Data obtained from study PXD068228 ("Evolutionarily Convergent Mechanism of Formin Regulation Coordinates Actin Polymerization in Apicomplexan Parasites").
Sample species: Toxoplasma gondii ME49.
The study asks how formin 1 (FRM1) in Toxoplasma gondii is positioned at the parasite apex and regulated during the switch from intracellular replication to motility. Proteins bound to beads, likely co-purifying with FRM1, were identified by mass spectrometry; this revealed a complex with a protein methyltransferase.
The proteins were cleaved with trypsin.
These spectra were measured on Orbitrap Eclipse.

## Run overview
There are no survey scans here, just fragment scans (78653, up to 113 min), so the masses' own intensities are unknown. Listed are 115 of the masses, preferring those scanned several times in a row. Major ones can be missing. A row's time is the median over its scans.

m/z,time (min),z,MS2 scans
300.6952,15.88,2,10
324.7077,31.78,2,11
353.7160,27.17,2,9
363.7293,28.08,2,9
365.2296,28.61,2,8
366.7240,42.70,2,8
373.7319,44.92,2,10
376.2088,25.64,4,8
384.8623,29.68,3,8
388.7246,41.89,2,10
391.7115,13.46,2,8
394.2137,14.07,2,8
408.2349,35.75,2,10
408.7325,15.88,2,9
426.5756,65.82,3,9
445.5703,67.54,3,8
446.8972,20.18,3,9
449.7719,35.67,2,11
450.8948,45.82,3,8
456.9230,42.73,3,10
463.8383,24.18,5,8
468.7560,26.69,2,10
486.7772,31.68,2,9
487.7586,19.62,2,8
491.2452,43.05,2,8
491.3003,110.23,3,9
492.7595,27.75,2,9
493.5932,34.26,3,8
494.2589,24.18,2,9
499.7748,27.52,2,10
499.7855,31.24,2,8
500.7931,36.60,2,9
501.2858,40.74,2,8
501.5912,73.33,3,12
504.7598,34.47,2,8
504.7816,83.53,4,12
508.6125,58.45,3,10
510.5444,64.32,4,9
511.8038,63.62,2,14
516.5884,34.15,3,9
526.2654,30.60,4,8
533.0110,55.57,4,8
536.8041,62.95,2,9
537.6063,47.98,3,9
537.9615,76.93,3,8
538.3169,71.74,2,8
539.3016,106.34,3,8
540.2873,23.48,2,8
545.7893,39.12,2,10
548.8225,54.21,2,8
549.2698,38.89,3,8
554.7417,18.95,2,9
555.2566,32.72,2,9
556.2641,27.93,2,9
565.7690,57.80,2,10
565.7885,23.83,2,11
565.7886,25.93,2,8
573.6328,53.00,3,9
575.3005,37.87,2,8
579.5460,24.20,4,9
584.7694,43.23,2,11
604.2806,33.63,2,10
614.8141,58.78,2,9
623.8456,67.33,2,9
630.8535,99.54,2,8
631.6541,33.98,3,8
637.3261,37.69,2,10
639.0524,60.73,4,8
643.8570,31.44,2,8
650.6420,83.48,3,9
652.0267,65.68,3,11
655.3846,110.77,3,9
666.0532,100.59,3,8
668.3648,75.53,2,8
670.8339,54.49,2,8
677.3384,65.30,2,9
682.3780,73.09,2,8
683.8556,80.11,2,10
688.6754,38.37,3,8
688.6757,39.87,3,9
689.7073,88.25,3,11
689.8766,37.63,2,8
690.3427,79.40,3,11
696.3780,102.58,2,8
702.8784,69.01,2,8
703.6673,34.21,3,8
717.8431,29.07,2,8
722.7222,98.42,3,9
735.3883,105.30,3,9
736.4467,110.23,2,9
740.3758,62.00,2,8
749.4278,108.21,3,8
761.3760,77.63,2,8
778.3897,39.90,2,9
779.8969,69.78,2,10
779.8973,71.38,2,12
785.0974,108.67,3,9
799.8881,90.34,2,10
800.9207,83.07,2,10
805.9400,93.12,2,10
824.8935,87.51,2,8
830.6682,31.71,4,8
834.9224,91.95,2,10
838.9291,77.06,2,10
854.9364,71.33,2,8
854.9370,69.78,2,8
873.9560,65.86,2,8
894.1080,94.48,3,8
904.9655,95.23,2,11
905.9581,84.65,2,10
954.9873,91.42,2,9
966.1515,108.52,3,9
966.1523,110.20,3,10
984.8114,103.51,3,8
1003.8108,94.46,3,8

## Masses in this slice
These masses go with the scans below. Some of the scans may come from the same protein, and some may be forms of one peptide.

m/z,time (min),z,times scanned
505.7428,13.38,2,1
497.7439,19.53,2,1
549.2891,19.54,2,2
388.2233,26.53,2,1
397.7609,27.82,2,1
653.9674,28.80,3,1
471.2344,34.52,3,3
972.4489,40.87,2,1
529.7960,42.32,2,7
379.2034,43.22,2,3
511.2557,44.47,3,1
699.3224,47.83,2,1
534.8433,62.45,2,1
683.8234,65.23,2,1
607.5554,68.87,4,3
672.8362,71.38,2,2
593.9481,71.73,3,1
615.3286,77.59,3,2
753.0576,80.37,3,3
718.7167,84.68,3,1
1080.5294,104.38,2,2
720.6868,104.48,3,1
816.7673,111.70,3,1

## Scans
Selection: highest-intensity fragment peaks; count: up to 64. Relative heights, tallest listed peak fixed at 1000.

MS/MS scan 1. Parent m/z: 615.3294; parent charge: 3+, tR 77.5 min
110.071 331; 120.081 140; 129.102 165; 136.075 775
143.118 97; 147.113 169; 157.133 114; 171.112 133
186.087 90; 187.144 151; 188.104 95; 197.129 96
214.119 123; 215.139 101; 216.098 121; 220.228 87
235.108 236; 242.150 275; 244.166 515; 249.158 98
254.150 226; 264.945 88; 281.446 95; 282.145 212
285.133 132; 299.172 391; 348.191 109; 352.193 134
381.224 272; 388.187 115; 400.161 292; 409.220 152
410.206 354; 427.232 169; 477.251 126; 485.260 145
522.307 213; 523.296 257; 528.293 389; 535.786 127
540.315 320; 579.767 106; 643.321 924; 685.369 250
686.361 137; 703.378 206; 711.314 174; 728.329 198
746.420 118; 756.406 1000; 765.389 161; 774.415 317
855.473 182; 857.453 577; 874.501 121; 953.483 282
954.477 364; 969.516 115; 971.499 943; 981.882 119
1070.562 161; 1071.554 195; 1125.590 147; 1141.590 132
Proposed sequence: QGIQIYAVNTIDFHPK (prob. 99%)
Ion assignments:
110.071	imm(H)
120.081	imm(F)
129.102	y(1)-H2O
136.075	imm(Y)
143.118	internal GI-CO
147.113	y(1)
171.112	internal GI
186.087	b(2)
187.144	internal TI-CO
188.104	internal NT-CO
197.129	internal TI-H2O
214.119	internal VN
215.139	internal TI
216.098	internal NT
235.108	internal YA
242.150	internal IQ
244.166	y(2)
282.145	b(3)-NH3
285.133	internal FH
299.172	b(3)
348.191	internal IYA
381.224	y(3)
400.161	internal DFH
409.220	b(4)-H2O
410.206	b(4)-NH3
427.232	b(4)
477.251	y(8)-H2O++
522.307	b(5)-H2O
528.293	y(4)
535.786	y(9)++
540.315	b(5)
643.321	y(5)
685.369	b(6)-H2O
703.378	b(6)
746.420	a(7)
756.406	y(6)
774.415	b(7)
855.473	b(8)-H2O
857.453	y(7)
953.483	y(8)-H2O
954.477	y(8)-NH3
969.516	b(9)-H2O
971.499	y(8)
1070.562	y(9)
1071.554	b(10)-NH3

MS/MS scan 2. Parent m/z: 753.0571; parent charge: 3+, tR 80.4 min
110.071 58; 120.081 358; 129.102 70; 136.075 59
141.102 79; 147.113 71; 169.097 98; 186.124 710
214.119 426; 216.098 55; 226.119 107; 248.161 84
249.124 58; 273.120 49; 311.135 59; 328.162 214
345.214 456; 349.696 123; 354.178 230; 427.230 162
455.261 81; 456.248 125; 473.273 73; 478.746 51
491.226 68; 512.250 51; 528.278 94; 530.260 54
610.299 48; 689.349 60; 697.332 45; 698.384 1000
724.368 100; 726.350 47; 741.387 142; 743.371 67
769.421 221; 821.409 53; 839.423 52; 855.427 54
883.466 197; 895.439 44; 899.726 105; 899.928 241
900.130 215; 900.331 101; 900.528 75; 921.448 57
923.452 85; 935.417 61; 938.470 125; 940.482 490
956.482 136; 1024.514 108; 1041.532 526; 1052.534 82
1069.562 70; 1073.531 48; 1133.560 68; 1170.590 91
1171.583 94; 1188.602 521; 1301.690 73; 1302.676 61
Proposed sequence: NVNVSNLNTLFTGNAPQQPTK (prob. 99%)
Ion assignments:
120.081	imm(F)
129.102	y(1)-H2O
141.102	internal AP-CO
147.113	y(1)
169.097	internal AP
186.124	a(2)
214.119	b(2)
216.098	internal NT
226.119	internal PQ
248.161	y(2)
249.124	internal FT
273.120	internal TGN
311.135	b(3)-NH3
328.162	b(3)
345.214	y(3)
349.696	y(6)++
354.178	internal PQQ
427.230	b(4)
455.261	y(4)-H2O
456.248	y(4)-NH3
473.273	y(4)
610.299	b(6)-H2O
698.384	y(6)
724.368	b(7)-NH3
741.387	b(7)
769.421	y(7)
855.427	b(8)
883.466	y(8)
923.452	y(9)-NH3
938.470	b(9)-H2O
940.482	y(9)
956.482	b(9)
1024.514	y(10)-NH3
1041.532	y(10)
1052.534	b(10)-NH3
1069.562	b(10)
1170.590	y(11)-H2O
1171.583	y(11)-NH3
1188.602	y(11)
1301.690	y(12)

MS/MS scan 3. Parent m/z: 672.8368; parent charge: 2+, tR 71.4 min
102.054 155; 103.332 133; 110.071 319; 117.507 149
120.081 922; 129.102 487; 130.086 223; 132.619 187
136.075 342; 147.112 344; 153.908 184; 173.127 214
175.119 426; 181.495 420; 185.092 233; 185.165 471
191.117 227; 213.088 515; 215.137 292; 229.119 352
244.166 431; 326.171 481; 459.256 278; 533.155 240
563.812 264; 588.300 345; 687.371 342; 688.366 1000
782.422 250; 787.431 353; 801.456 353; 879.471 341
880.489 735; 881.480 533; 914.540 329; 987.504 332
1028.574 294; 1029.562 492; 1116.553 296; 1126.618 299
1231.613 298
Proposed sequence: LDEAEVAEELAR (prob. 90%)
Ion assignments:
102.054	imm(E)
175.119	y(1)
229.119	b(2)
688.366	y(6)
787.431	y(7)
987.504	y(9)
1116.553	y(10)

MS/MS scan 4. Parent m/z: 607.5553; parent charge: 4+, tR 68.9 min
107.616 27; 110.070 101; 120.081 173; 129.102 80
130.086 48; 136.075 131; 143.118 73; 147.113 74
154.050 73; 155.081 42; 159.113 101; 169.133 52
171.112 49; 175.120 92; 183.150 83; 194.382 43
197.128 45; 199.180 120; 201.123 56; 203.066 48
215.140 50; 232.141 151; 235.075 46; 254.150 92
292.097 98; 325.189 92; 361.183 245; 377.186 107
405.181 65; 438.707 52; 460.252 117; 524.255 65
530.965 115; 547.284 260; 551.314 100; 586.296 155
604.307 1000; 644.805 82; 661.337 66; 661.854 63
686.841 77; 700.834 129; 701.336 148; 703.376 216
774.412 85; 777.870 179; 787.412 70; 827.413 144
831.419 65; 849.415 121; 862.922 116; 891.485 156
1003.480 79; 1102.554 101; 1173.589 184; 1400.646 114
Proposed sequence: SM(+15.99)GLFPDKEHELPGVAVGSVEGR (prob. 99%)
Ion assignments:
110.070	imm(H)
120.081	imm(F)
143.118	internal GL-CO
155.081	internal PG
171.112	internal GL
175.120	y(1)
232.141	y(2)
235.075	b(2)
254.150	internal PGV
292.097	b(3)
325.189	internal PGVA
361.183	y(3)
377.186	a(4)
405.181	b(4)
460.252	y(4)
547.284	y(5)
586.296	y(6)-H2O
604.307	y(6)
700.834	b(12)++
701.336	b(12)++ isotope
703.376	y(7)
774.412	y(8)
777.870	b(14)++
862.922	b(16)++
1400.646	b(12)

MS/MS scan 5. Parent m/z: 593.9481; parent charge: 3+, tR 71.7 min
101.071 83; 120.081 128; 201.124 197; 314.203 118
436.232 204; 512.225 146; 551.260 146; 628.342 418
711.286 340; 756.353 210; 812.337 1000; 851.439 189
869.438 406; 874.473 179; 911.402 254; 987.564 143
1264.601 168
Proposed sequence: MGVHSPFLVTC(+57.02)DNFR (prob. 99%)
Ion assignments:
120.081	imm(F)
201.124	internal VT
436.232	y(3)
512.225	b(5)
551.260	y(4)
711.286	y(5)
756.353	b(7)
812.337	y(6)
869.438	b(8)
911.402	y(7)

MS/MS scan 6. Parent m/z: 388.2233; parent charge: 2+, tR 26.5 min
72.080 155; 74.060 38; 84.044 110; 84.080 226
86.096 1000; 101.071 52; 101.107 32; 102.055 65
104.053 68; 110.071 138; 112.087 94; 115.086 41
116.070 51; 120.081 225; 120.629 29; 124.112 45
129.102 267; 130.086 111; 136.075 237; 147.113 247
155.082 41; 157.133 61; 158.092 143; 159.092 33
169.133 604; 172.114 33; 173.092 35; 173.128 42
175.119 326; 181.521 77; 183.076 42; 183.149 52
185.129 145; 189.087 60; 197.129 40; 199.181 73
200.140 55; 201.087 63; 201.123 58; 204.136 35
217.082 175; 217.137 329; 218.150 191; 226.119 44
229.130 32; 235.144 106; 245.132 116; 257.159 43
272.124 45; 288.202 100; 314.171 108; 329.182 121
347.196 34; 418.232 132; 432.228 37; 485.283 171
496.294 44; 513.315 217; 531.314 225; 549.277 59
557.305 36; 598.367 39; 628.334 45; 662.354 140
Proposed sequence: LMLAEAK (prob. 99%)
Ion assignments:
84.044	imm(E-H2O)
84.080	imm(K-NH3)
86.096	imm(L/I)
101.107	imm(K)
102.055	imm(E)
104.053	imm(M)
129.102	y(1)-H2O
130.086	y(1)-NH3
147.113	y(1)
200.140	y(2)-H2O
201.123	y(2)-NH3
217.137	a(2)
218.150	y(2)
245.132	b(2)
272.124	internal AEA
314.171	internal LAE
329.182	y(3)-H2O
347.196	y(3)
418.232	y(4)
531.314	y(5)
662.354	y(6)

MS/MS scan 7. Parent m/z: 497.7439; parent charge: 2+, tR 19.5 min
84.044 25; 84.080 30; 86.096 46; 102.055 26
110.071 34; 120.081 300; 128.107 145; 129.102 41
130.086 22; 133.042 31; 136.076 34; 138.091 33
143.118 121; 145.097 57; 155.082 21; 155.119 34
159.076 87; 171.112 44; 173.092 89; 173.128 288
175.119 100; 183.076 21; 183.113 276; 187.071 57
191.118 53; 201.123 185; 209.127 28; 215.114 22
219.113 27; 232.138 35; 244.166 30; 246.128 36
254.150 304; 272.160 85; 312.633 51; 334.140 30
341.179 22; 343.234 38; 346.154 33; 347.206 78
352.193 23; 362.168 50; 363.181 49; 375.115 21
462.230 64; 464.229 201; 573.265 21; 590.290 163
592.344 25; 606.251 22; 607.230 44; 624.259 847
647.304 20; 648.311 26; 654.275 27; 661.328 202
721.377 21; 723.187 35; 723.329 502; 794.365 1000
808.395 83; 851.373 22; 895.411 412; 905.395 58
Proposed sequence: VTAVC(+57.02)TMGR (prob. 99%)
Ion assignments:
133.042	imm(C(cam))
143.118	internal AV-CO
145.097	internal TA-CO
155.082	internal TA-H2O
171.112	internal AV
173.092	internal TA
173.128	a(2)
175.119	y(1)
183.113	b(2)-H2O
201.123	b(2)
215.114	y(2)-NH3
232.138	y(2)
244.166	a(3)
254.150	b(3)-H2O
272.160	b(3)
312.633	y(5)++
346.154	y(3)-NH3
362.168	y(6)++
363.181	y(3)
464.229	y(4)
606.251	y(5)-H2O
607.230	y(5)-NH3
624.259	y(5)
723.329	y(6)
794.365	y(7)
895.411	y(8)
Probable co-eluting peptide: DAFAQDATR/2 at m/z 497.73, with b(2) 187.071, b(3) 334.140, y(3) 347.206, y(4) 462.230, y(5) 590.290, y(6) 661.328, y(7) 808.395

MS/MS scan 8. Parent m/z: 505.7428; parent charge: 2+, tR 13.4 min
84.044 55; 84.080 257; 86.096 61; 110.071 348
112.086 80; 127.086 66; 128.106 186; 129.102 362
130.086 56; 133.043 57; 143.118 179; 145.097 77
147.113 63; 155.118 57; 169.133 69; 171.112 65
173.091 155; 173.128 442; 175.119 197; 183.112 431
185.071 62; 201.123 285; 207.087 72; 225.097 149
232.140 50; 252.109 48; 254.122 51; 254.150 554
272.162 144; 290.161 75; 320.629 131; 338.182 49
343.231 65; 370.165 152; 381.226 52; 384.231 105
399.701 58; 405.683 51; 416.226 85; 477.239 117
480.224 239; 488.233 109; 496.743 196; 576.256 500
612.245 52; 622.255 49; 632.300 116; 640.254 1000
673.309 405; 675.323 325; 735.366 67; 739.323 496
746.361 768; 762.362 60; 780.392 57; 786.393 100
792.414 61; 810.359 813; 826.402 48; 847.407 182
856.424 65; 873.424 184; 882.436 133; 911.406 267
Against scan 7, this peptide measures about 16.00 Da heavier. The peaks in common include that scan's b(2), b(3), y(1) and y(2). Moved by the same mass, divided by the ion's charge: scan 7's y(4) to 480.224, y(5) to 640.254, y(5)++ to 320.629, y(6) to 739.323, y(6)++ to 370.165.
Proposed sequence: VTAVC(+57.02)TM(+15.99)GR (prob. 99%)
Ion assignments:
112.086	imm(R-NH3)
133.043	imm(C(cam))
143.118	internal AV-CO
145.097	internal TA-CO
171.112	internal AV
173.091	internal TA
173.128	a(2)
175.119	y(1)
183.112	b(2)-H2O
201.123	b(2)
232.140	y(2)
254.150	b(3)-H2O
272.162	b(3)
320.629	y(5)++
370.165	y(6)++
405.683	y(7)++
416.226	y(4)-CH4SO
480.224	y(4)
576.256	y(5)-CH4SO
632.300	b(6)
640.254	y(5)
675.323	y(6)-CH4SO
739.323	y(6)
746.361	y(7)-CH4SO
810.359	y(7)
847.407	y(8)-CH4SO
911.406	y(8)

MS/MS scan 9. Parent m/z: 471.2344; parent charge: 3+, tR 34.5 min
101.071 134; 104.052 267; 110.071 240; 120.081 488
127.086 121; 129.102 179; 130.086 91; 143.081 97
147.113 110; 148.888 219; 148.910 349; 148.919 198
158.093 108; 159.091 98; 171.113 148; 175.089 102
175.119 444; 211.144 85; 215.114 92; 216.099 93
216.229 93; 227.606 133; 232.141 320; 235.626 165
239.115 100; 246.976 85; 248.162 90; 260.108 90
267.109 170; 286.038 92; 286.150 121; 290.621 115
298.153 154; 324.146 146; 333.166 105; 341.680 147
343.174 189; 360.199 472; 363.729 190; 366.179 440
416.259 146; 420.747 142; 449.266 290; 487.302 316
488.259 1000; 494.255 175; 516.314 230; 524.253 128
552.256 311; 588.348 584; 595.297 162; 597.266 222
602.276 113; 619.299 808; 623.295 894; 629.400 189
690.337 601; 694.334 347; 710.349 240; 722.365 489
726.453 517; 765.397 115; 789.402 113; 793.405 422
Proposed sequence: VEHWAVAMQQGR (prob. 99%)
Ion assignments:
101.071	imm(Q)
104.052	imm(M)
110.071	imm(H)
158.093	y(1)-NH3
159.091	imm(W)
171.113	internal AV
175.119	y(1)
215.114	y(2)-NH3
232.141	y(2)
239.115	internal EH-CO
260.108	internal MQ
267.109	internal EH
324.146	internal HW
343.174	y(3)-NH3
360.199	y(3)
366.179	b(3)
488.259	y(4)
494.255	internal HWAV
552.256	b(4)
595.297	a(5)
602.276	y(5)-NH3
619.299	y(5)
623.295	b(5)
690.337	y(6)
722.365	b(6)
789.402	y(7)
793.405	b(7)

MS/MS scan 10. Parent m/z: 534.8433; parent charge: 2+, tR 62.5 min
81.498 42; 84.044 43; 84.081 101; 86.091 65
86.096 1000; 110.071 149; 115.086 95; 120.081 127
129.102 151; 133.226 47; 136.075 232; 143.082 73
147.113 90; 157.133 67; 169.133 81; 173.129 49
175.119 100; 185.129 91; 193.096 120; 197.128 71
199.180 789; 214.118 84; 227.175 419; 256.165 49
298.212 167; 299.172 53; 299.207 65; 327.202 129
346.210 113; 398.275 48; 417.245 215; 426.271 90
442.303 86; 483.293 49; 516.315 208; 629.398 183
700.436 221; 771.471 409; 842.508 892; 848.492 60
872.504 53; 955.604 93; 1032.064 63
Proposed sequence: LLAAALVAQAK (prob. 99%)
Ion assignments:
84.044	imm(Q-NH3)
84.081	imm(K-NH3)
86.096	imm(L/I)
115.086	internal AA-CO
129.102	y(1)-H2O
143.082	internal AA
147.113	y(1)
157.133	internal LA-CO
185.129	internal LA
199.180	a(2)
214.118	internal AAA
227.175	b(2)
256.165	internal LAA
298.212	b(3)
299.172	internal VAQ
327.202	internal LAAA
346.210	y(3)
417.245	y(4)
516.315	y(5)
629.398	y(6)
700.436	y(7)
771.471	y(8)
842.508	y(9)
955.604	y(10)

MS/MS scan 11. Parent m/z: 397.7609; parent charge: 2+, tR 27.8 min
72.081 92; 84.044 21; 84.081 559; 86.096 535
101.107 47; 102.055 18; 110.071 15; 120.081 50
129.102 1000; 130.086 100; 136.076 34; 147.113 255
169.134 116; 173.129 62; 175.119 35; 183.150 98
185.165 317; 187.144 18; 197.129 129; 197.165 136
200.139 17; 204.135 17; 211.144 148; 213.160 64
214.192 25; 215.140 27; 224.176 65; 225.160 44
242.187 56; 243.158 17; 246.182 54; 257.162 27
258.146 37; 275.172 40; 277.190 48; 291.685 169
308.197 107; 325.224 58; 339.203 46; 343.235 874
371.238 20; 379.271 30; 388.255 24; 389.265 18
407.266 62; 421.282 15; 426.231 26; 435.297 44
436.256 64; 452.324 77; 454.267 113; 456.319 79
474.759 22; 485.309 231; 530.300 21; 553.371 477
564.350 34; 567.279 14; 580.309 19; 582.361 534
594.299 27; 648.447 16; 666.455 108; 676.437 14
Proposed sequence: IVPPLQK (prob. 80%)
Ion assignments:
72.081	imm(V)
84.044	imm(Q-NH3)
84.081	imm(K-NH3)
86.096	imm(L/I)
101.107	imm(K)
129.102	y(1)-H2O
130.086	y(1)-NH3
147.113	y(1)
185.165	a(2)
213.160	b(2)
243.158	y(4)++
257.162	y(2)-H2O
258.146	y(2)-NH3
275.172	y(2)
291.685	y(5)++
308.197	internal PPL
339.203	internal PLQ
379.271	a(4)
388.255	y(3)
407.266	b(4)
436.256	internal PPLQ
485.309	y(4)
582.361	y(5)
Probable co-eluting peptide: KLPLPVK/2 at m/z 397.78, with b(2) 242.187, y(2) 246.182, y(3) 343.235, b(4) 452.324, y(4) 456.319, y(5) 553.371, b(6) 648.447, y(6) 666.455

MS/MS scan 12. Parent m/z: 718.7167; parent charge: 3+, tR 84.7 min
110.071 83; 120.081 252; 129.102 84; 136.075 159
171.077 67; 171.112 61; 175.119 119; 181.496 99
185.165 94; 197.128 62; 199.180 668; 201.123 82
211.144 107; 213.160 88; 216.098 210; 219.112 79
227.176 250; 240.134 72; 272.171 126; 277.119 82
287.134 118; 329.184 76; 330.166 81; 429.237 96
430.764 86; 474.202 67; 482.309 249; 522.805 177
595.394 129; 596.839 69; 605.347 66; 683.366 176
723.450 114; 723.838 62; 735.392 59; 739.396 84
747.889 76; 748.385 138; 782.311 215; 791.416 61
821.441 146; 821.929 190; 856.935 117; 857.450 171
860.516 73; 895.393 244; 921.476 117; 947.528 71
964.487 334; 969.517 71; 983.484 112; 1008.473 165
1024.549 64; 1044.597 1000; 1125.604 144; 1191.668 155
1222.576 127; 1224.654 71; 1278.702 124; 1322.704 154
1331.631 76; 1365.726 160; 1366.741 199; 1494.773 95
Proposed sequence: LLSGAAFESSFPSHQLPLPR (prob. 99%)
Ion assignments:
110.071	imm(H)
120.081	imm(F)
175.119	y(1)
199.180	a(2)
201.123	internal LS
211.144	internal LP
216.098	internal SGA
219.112	internal AF
227.176	b(2)
272.171	y(2)
277.119	internal FE
287.134	internal SGAA
329.184	internal LSGA
430.764	y(7)++
482.309	y(4)
522.805	y(9)++
595.394	y(5)
683.366	y(12)++
723.450	y(6)
747.889	y(13)++
856.935	y(15)++
860.516	y(7)
947.528	y(8)
964.487	y(18)++
1044.597	y(9)
1191.668	y(10)
1278.702	y(11)
1365.726	y(12)
1366.741	y(12) isotope
1494.773	y(13)

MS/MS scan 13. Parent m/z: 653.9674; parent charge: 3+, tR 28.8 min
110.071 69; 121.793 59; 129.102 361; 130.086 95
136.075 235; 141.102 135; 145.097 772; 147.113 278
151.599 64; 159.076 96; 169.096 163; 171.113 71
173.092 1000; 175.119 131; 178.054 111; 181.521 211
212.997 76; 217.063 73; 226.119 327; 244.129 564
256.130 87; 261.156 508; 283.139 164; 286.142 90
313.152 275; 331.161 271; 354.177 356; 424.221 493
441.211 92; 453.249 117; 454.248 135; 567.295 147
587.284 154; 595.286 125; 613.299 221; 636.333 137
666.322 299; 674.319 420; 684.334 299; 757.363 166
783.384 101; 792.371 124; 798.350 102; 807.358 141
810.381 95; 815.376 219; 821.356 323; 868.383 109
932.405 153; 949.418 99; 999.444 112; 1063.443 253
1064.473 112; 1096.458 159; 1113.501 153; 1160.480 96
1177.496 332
Proposed sequence: TAASPAGGAVNNQM(+15.99)SYYNK (prob. 99%)
Ion assignments:
129.102	y(1)-H2O
130.086	y(1)-NH3
136.075	imm(Y)
141.102	internal PA-CO
145.097	a(2)
147.113	y(1)
159.076	internal AS
169.096	internal PA
171.113	internal AV
173.092	b(2)
226.119	b(3)-H2O
244.129	b(3)
256.130	internal ASP
261.156	y(2)
283.139	internal PAGG
313.152	b(4)-H2O
331.161	b(4)
354.177	internal PAGGA
424.221	y(3)
453.249	internal PAGGAV
587.284	y(4)
595.286	b(8)-H2O
613.299	b(8)
666.322	b(9)-H2O
674.319	y(5)
684.334	b(9)
815.376	y(15)++
821.356	y(6)
949.418	y(7)
1063.443	y(8)
1113.501	y(9)-CH4SO
1160.480	y(9)-NH3
1177.496	y(9)

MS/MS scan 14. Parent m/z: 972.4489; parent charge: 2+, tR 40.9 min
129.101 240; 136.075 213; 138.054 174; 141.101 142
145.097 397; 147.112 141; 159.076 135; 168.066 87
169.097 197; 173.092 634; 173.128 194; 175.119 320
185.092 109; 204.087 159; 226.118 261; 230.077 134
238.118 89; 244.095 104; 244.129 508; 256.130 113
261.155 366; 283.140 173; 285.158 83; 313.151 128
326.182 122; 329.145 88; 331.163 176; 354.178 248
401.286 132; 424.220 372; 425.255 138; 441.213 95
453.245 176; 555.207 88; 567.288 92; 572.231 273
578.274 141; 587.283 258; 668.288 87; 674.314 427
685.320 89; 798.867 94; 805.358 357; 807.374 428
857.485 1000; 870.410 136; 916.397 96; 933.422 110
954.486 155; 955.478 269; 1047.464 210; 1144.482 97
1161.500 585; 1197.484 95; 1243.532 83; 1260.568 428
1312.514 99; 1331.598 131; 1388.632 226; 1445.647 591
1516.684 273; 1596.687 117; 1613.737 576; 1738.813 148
Against scan 13, the neutral mass is about 16.00 Da lighter. Recurring here: scan 13's b(2), b(3), b(4), y(1), y(2), y(3), y(4) and y(5). Shifted by that mass, divided by the ion's charge: scan 13's y(6) to 805.358, y(7) to 933.422, y(8) to 1047.464, y(9) to 1161.500, y(15)++ to 807.374.
Proposed sequence: TAASPAGGAVNNQMSYYNK (prob. 99%)
Ion assignments:
129.101	y(1)-H2O
136.075	imm(Y)
141.101	internal PA-CO
145.097	a(2)
147.112	y(1)
159.076	internal AS
169.097	internal PA
173.092	b(2)
185.092	internal SP
226.118	b(3)-H2O
238.118	internal ASP-H2O
244.129	b(3)
256.130	internal ASP
261.155	y(2)
283.140	internal PAGG
285.158	internal AVN
313.151	b(4)-H2O
331.163	b(4)
354.178	internal PAGGA
424.220	y(3)
453.245	internal PAGGAV
587.283	y(4)
674.314	y(5)
798.867	y(15)-NH3++
805.358	y(6)
807.374	y(15)++
933.422	y(7)
1047.464	y(8)
1144.482	y(9)-NH3
1161.500	y(9)
1243.532	y(10)-NH3
1260.568	y(10)
1331.598	y(11)
1388.632	y(12)
1445.647	y(13)
1516.684	y(14)
1613.737	y(15)

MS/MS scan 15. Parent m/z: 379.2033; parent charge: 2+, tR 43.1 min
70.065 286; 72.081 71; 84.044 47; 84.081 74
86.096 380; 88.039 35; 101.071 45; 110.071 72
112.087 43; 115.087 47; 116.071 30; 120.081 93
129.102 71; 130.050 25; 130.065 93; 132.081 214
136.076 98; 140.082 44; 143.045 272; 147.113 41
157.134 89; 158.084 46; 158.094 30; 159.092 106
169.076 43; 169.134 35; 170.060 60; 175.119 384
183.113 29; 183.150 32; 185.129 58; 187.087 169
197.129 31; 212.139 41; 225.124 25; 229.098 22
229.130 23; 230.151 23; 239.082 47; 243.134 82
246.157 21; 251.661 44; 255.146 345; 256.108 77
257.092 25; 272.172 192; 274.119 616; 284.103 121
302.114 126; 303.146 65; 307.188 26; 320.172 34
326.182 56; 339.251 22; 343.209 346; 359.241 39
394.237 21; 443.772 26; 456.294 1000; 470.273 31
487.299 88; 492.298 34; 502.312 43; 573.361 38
Proposed sequence: SANAAPAR (prob. 85%)
Ion assignments:
70.065	imm(P)
112.087	imm(R-NH3)
158.094	y(1)-NH3
175.119	y(1)
229.130	y(2)-NH3
246.157	y(2)
326.182	y(3)-NH3
343.209	y(3)

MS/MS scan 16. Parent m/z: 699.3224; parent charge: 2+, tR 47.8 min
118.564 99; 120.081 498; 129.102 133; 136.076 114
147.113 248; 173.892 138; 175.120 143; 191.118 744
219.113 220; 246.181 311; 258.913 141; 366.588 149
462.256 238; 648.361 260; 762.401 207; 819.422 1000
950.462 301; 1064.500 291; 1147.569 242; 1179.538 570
Proposed sequence: AFDNMGNSVTDVK (prob. 99%)
Ion assignments:
120.081	imm(F)
129.102	y(1)-H2O
147.113	y(1)
191.118	a(2)
219.113	b(2)
246.181	y(2)
462.256	y(4)
648.361	y(6)
762.401	y(7)
819.422	y(8)
950.462	y(9)
1064.500	y(10)
1179.538	y(11)

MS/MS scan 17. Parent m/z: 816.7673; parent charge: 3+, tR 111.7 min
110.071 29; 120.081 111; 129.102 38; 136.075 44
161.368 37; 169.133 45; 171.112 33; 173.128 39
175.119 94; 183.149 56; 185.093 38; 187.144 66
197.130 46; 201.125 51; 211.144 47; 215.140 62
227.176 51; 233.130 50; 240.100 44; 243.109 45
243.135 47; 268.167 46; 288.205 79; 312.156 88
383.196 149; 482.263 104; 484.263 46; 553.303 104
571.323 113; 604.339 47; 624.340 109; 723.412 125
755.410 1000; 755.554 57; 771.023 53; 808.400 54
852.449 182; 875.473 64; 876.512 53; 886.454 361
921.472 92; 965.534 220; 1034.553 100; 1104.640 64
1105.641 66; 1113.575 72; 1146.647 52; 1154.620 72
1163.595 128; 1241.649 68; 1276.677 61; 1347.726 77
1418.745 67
Proposed sequence: DPVAVAAVELLEQNLMPSPGELR (prob. 99%)
Ion assignments:
171.112	internal VA
175.119	y(1)
185.093	a(2)
197.130	internal PV
215.140	internal EL-CO
227.176	internal LL
243.109	internal QN
243.135	internal EL
268.167	internal PVA
288.205	y(2)
312.156	b(3)
383.196	b(4)
482.263	b(5)
553.303	b(6)
571.323	y(5)
624.340	b(7)
723.412	b(8)
755.410	y(7)
852.449	b(9)
886.454	y(8)
965.534	b(10)
1113.575	y(10)
1241.649	y(11)

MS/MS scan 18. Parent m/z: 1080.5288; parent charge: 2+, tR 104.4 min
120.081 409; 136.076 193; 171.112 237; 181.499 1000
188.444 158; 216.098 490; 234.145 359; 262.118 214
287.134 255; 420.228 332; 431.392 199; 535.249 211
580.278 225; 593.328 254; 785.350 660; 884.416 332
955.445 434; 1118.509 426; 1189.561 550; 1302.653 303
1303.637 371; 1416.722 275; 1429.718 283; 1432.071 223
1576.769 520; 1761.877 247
Proposed sequence: FNPTGNNLLAYAVSYDWSK (prob. 99%)
Ion assignments:
120.081	imm(F)
136.076	imm(Y)
171.112	internal AV
234.145	y(2)
262.118	b(2)
420.228	y(3)
535.249	y(4)
785.350	y(6)
884.416	y(7)
955.445	y(8)
1118.509	y(9)
1189.561	y(10)
1302.653	y(11)

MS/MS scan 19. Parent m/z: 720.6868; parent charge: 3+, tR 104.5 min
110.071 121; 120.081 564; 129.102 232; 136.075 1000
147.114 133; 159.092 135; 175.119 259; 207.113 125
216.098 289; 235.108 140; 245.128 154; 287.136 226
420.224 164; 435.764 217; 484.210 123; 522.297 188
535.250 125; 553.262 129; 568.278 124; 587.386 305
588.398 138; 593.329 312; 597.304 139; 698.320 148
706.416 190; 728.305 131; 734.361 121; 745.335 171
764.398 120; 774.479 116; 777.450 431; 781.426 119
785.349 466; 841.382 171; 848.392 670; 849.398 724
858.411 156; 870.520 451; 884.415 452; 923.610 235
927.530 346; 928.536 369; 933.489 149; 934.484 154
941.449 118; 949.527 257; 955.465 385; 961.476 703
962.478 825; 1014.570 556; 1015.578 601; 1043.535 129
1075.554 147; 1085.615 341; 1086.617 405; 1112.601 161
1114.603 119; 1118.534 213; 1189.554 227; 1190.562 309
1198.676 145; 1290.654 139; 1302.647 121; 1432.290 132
Same neutral mass as scan 18, at another charge and at about the same time. Shared peaks include scan 18's y(3), y(4), y(6), y(7), y(8), y(9), y(10) and y(11).
Proposed sequence: FNPTGNNLLAYAVSYDWSK (prob. 99%)
Ion assignments:
120.081	imm(F)
129.102	y(1)-H2O
136.075	imm(Y)
147.114	y(1)
159.092	imm(W)
420.224	y(3)
535.250	y(4)
597.304	internal PTGNNL
698.320	y(5)
728.305	b(7)-NH3
745.335	b(7)
785.349	y(6)
841.382	b(8)-NH3
858.411	b(8)
884.415	y(7)
941.449	y(17)-NH3++
955.465	y(8)
1118.534	y(9)
1189.554	y(10)
1190.562	y(10) isotope
1302.647	y(11)

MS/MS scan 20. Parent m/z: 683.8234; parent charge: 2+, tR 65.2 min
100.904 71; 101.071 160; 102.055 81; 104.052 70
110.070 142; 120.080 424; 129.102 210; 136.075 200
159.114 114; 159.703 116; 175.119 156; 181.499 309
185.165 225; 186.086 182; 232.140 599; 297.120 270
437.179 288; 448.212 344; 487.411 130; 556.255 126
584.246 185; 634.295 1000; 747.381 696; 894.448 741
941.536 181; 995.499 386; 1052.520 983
Proposed sequence: EGQGTFLWTDGR (prob. 99%)
Ion assignments:
101.071	imm(Q)
102.055	a(1)
120.080	imm(F)
175.119	y(1)
186.086	internal GQ
232.140	y(2)
297.120	b(3)-H2O
448.212	y(4)
634.295	y(5)
747.381	y(6)
894.448	y(7)
995.499	y(8)
1052.520	y(9)

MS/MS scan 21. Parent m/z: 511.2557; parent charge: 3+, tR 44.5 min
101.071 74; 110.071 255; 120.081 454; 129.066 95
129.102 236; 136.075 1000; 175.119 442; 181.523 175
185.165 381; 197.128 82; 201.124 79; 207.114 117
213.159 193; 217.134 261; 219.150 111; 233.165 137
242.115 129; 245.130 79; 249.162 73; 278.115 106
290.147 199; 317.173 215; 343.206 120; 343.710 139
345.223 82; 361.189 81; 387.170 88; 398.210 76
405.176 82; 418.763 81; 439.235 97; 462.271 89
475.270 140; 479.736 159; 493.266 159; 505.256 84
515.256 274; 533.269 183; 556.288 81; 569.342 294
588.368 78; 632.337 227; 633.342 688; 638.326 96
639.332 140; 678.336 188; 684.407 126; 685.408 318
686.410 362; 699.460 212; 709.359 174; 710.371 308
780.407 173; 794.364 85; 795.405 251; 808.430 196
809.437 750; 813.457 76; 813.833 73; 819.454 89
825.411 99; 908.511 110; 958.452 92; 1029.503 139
Proposed sequence: QQFVAYYVKDDR (prob. 99%)
Ion assignments:
101.071	a(1)
120.081	imm(F)
136.075	imm(Y)
175.119	y(1)
290.147	y(2)
387.170	b(3)-NH3
398.210	y(6)++
405.176	y(3)
479.736	y(7)++
505.256	precursor-H2O+++
515.256	y(8)++
533.269	y(4)
556.288	b(5)-H2O
632.337	y(5)
638.326	y(10)++
795.405	y(6)
958.452	y(7)
1029.503	y(8)

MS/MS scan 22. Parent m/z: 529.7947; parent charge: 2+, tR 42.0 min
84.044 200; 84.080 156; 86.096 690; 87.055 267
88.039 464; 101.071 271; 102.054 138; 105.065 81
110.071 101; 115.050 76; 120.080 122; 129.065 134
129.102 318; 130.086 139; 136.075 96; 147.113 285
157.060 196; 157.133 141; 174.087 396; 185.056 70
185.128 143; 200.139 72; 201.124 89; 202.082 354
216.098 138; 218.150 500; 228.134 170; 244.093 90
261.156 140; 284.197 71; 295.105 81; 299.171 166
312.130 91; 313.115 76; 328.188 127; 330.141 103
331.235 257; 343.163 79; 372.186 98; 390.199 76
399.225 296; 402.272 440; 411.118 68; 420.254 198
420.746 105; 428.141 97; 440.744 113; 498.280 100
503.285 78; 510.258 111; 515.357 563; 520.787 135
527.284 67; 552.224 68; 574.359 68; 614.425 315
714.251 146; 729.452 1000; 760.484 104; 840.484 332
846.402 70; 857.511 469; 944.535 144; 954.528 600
Proposed sequence: NSQDVLAIAK (prob. 99%)
Ion assignments:
84.044	imm(Q-NH3)
84.080	imm(K-NH3)
86.096	imm(L/I)
87.055	a(1)
88.039	imm(D)
101.071	imm(Q)
129.102	y(1)-H2O
130.086	y(1)-NH3
147.113	y(1)
157.133	internal LA-CO
174.087	a(2)
185.056	b(2)-NH3
185.128	internal LA
200.139	y(2)-H2O
201.124	y(2)-NH3
202.082	b(2)
216.098	internal SQ
218.150	y(2)
244.093	internal QD
284.197	internal VLA
312.130	b(3)-H2O
313.115	b(3)-NH3
328.188	internal DVL
330.141	b(3)
331.235	y(3)
343.163	internal QDV
399.225	internal DVLA
402.272	y(4)
420.254	y(8)-H2O++
420.746	y(8)-NH3++
428.141	b(4)-NH3
515.357	y(5)
520.787	precursor-H2O++
614.425	y(6)
729.452	y(7)
840.484	y(8)-NH3
857.511	y(8)
944.535	y(9)

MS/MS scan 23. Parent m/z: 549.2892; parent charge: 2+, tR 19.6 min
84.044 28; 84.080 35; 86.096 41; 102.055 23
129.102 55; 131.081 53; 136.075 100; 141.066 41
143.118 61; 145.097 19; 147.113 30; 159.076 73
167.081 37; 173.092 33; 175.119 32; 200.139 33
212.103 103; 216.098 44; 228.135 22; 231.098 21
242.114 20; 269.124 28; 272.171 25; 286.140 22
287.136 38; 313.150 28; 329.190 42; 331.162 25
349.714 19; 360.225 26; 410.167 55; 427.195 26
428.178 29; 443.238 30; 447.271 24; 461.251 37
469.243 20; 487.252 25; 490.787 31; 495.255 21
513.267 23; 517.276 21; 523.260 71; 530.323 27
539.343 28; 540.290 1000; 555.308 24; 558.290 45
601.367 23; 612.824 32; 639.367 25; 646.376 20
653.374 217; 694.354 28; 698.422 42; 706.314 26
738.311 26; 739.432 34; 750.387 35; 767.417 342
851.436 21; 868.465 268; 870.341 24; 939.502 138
Proposed sequence: ASATNLPNGPR (prob. 99%)
Ion assignments:
86.096	imm(L/I)
131.081	a(2)
141.066	b(2)-H2O
145.097	internal AT-CO
159.076	b(2)
173.092	internal AT
175.119	y(1)
200.139	internal NL-CO
212.103	b(3)-H2O
216.098	internal TN
228.135	internal NL
269.124	internal PNG
272.171	y(2)
287.136	internal ATN
313.150	b(4)-H2O
329.190	y(3)
331.162	b(4)
427.195	b(5)-H2O
428.178	b(5)-NH3
443.238	y(4)
461.251	y(9)-H2O++
523.260	y(5)-NH3
540.290	y(5)
558.290	b(6)
653.374	y(6)
750.387	y(7)-NH3
767.417	y(7)
851.436	y(8)-NH3
868.465	y(8)
939.502	y(9)

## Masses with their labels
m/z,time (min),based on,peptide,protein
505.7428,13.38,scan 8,VTAVC(+57.02)TM(+15.99)GR,Pyridine nucleotide-disulfide oxidoreductase domain-containing protein (A0A125YZL8)
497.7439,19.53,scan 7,VTAVC(+57.02)TMGR,Pyridine nucleotide-disulfide oxidoreductase domain-containing protein (A0A125YZL8)
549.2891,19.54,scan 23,ASATNLPNGPR,mRNA export protein (A0A125YTD6)
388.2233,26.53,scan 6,LMLAEAK,RNA recognition motif-containing protein (S8GI49)
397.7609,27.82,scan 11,IVPPLQK (uncertain),"mRNA export protein (A0A125YTD6), if the peptide is right"
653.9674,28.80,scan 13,TAASPAGGAVNNQM(+15.99)SYYNK,mRNA export protein (A0A125YTD6)
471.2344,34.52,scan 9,VEHWAVAMQQGR,Pyridine nucleotide-disulfide oxidoreductase domain-containing protein (A0A125YZL8)
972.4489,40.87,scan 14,TAASPAGGAVNNQMSYYNK,mRNA export protein (A0A125YTD6)
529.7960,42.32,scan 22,NSQDVLAIAK,Pyridine nucleotide-disulfide oxidoreductase domain-containing protein (A0A125YZL8)
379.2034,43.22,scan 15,SANAAPAR,MORN2
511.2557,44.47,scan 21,QQFVAYYVKDDR,Pyridine nucleotide-disulfide oxidoreductase domain-containing protein (A0A125YZL8)
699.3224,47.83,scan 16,AFDNMGNSVTDVK,mRNA export protein (A0A125YTD6)
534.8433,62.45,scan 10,LLAAALVAQAK,RNA recognition motif-containing protein (S8GI49)
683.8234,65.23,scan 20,EGQGTFLWTDGR,MORN2
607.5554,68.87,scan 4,SM(+15.99)GLFPDKEHELPGVAVGSVEGR,mRNA export protein (A0A125YTD6)
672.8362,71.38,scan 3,LDEAEVAEELAR,RNA recognition motif-containing protein (S8GI49)
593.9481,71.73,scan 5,MGVHSPFLVTC(+57.02)DNFR,mRNA export protein (A0A125YTD6)
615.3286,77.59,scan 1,QGIQIYAVNTIDFHPK,mRNA export protein (A0A125YTD6)
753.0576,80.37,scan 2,NVNVSNLNTLFTGNAPQQPTK,mRNA export protein (A0A125YTD6)
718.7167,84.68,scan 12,LLSGAAFESSFPSHQLPLPR,RNA recognition motif-containing protein (S8GI49)
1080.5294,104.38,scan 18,FNPTGNNLLAYAVSYDWSK,mRNA export protein (A0A125YTD6)
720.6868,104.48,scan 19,FNPTGNNLLAYAVSYDWSK,mRNA export protein (A0A125YTD6)
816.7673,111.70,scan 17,DPVAVAAVELLEQNLMPSPGELR,Pyridine nucleotide-disulfide oxidoreductase domain-containing protein (A0A125YZL8)

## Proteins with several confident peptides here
- Scans 1, 2, 4, 5, 13, 14, 16, 18, 19 and 23: 8 peptides of mRNA export protein (TGME49_272350, A0A125YTD6). These scans cover residues 8-37, 175-210, 222-244, 270-285 and 311-342 of its 375 residues. Scan 11 may belong here too.
- Scans 3, 6, 10 and 12: 4 peptides of RNA recognition motif-containing protein (TGME49_292200, S8GI49). These scans cover residues 66-72, 139-158, 694-704 and 1715-1726 of its 2071 residues.
- Scans 7, 8, 9, 17, 21 and 22: 5 peptides of Pyridine nucleotide-disulfide oxidoreductase domain-containing protein (TGME49_207620, A0A125YZL8). These scans cover residues 534-545, 595-638 and 643-652 of its 664 residues.
- Scans 15 and 20: 2 peptides of Membrane occupation and recognition nexus protein MORN2 (MORN2, A0A125YQ79). These scans cover residues 323-334 and 393-400 of its 465 residues.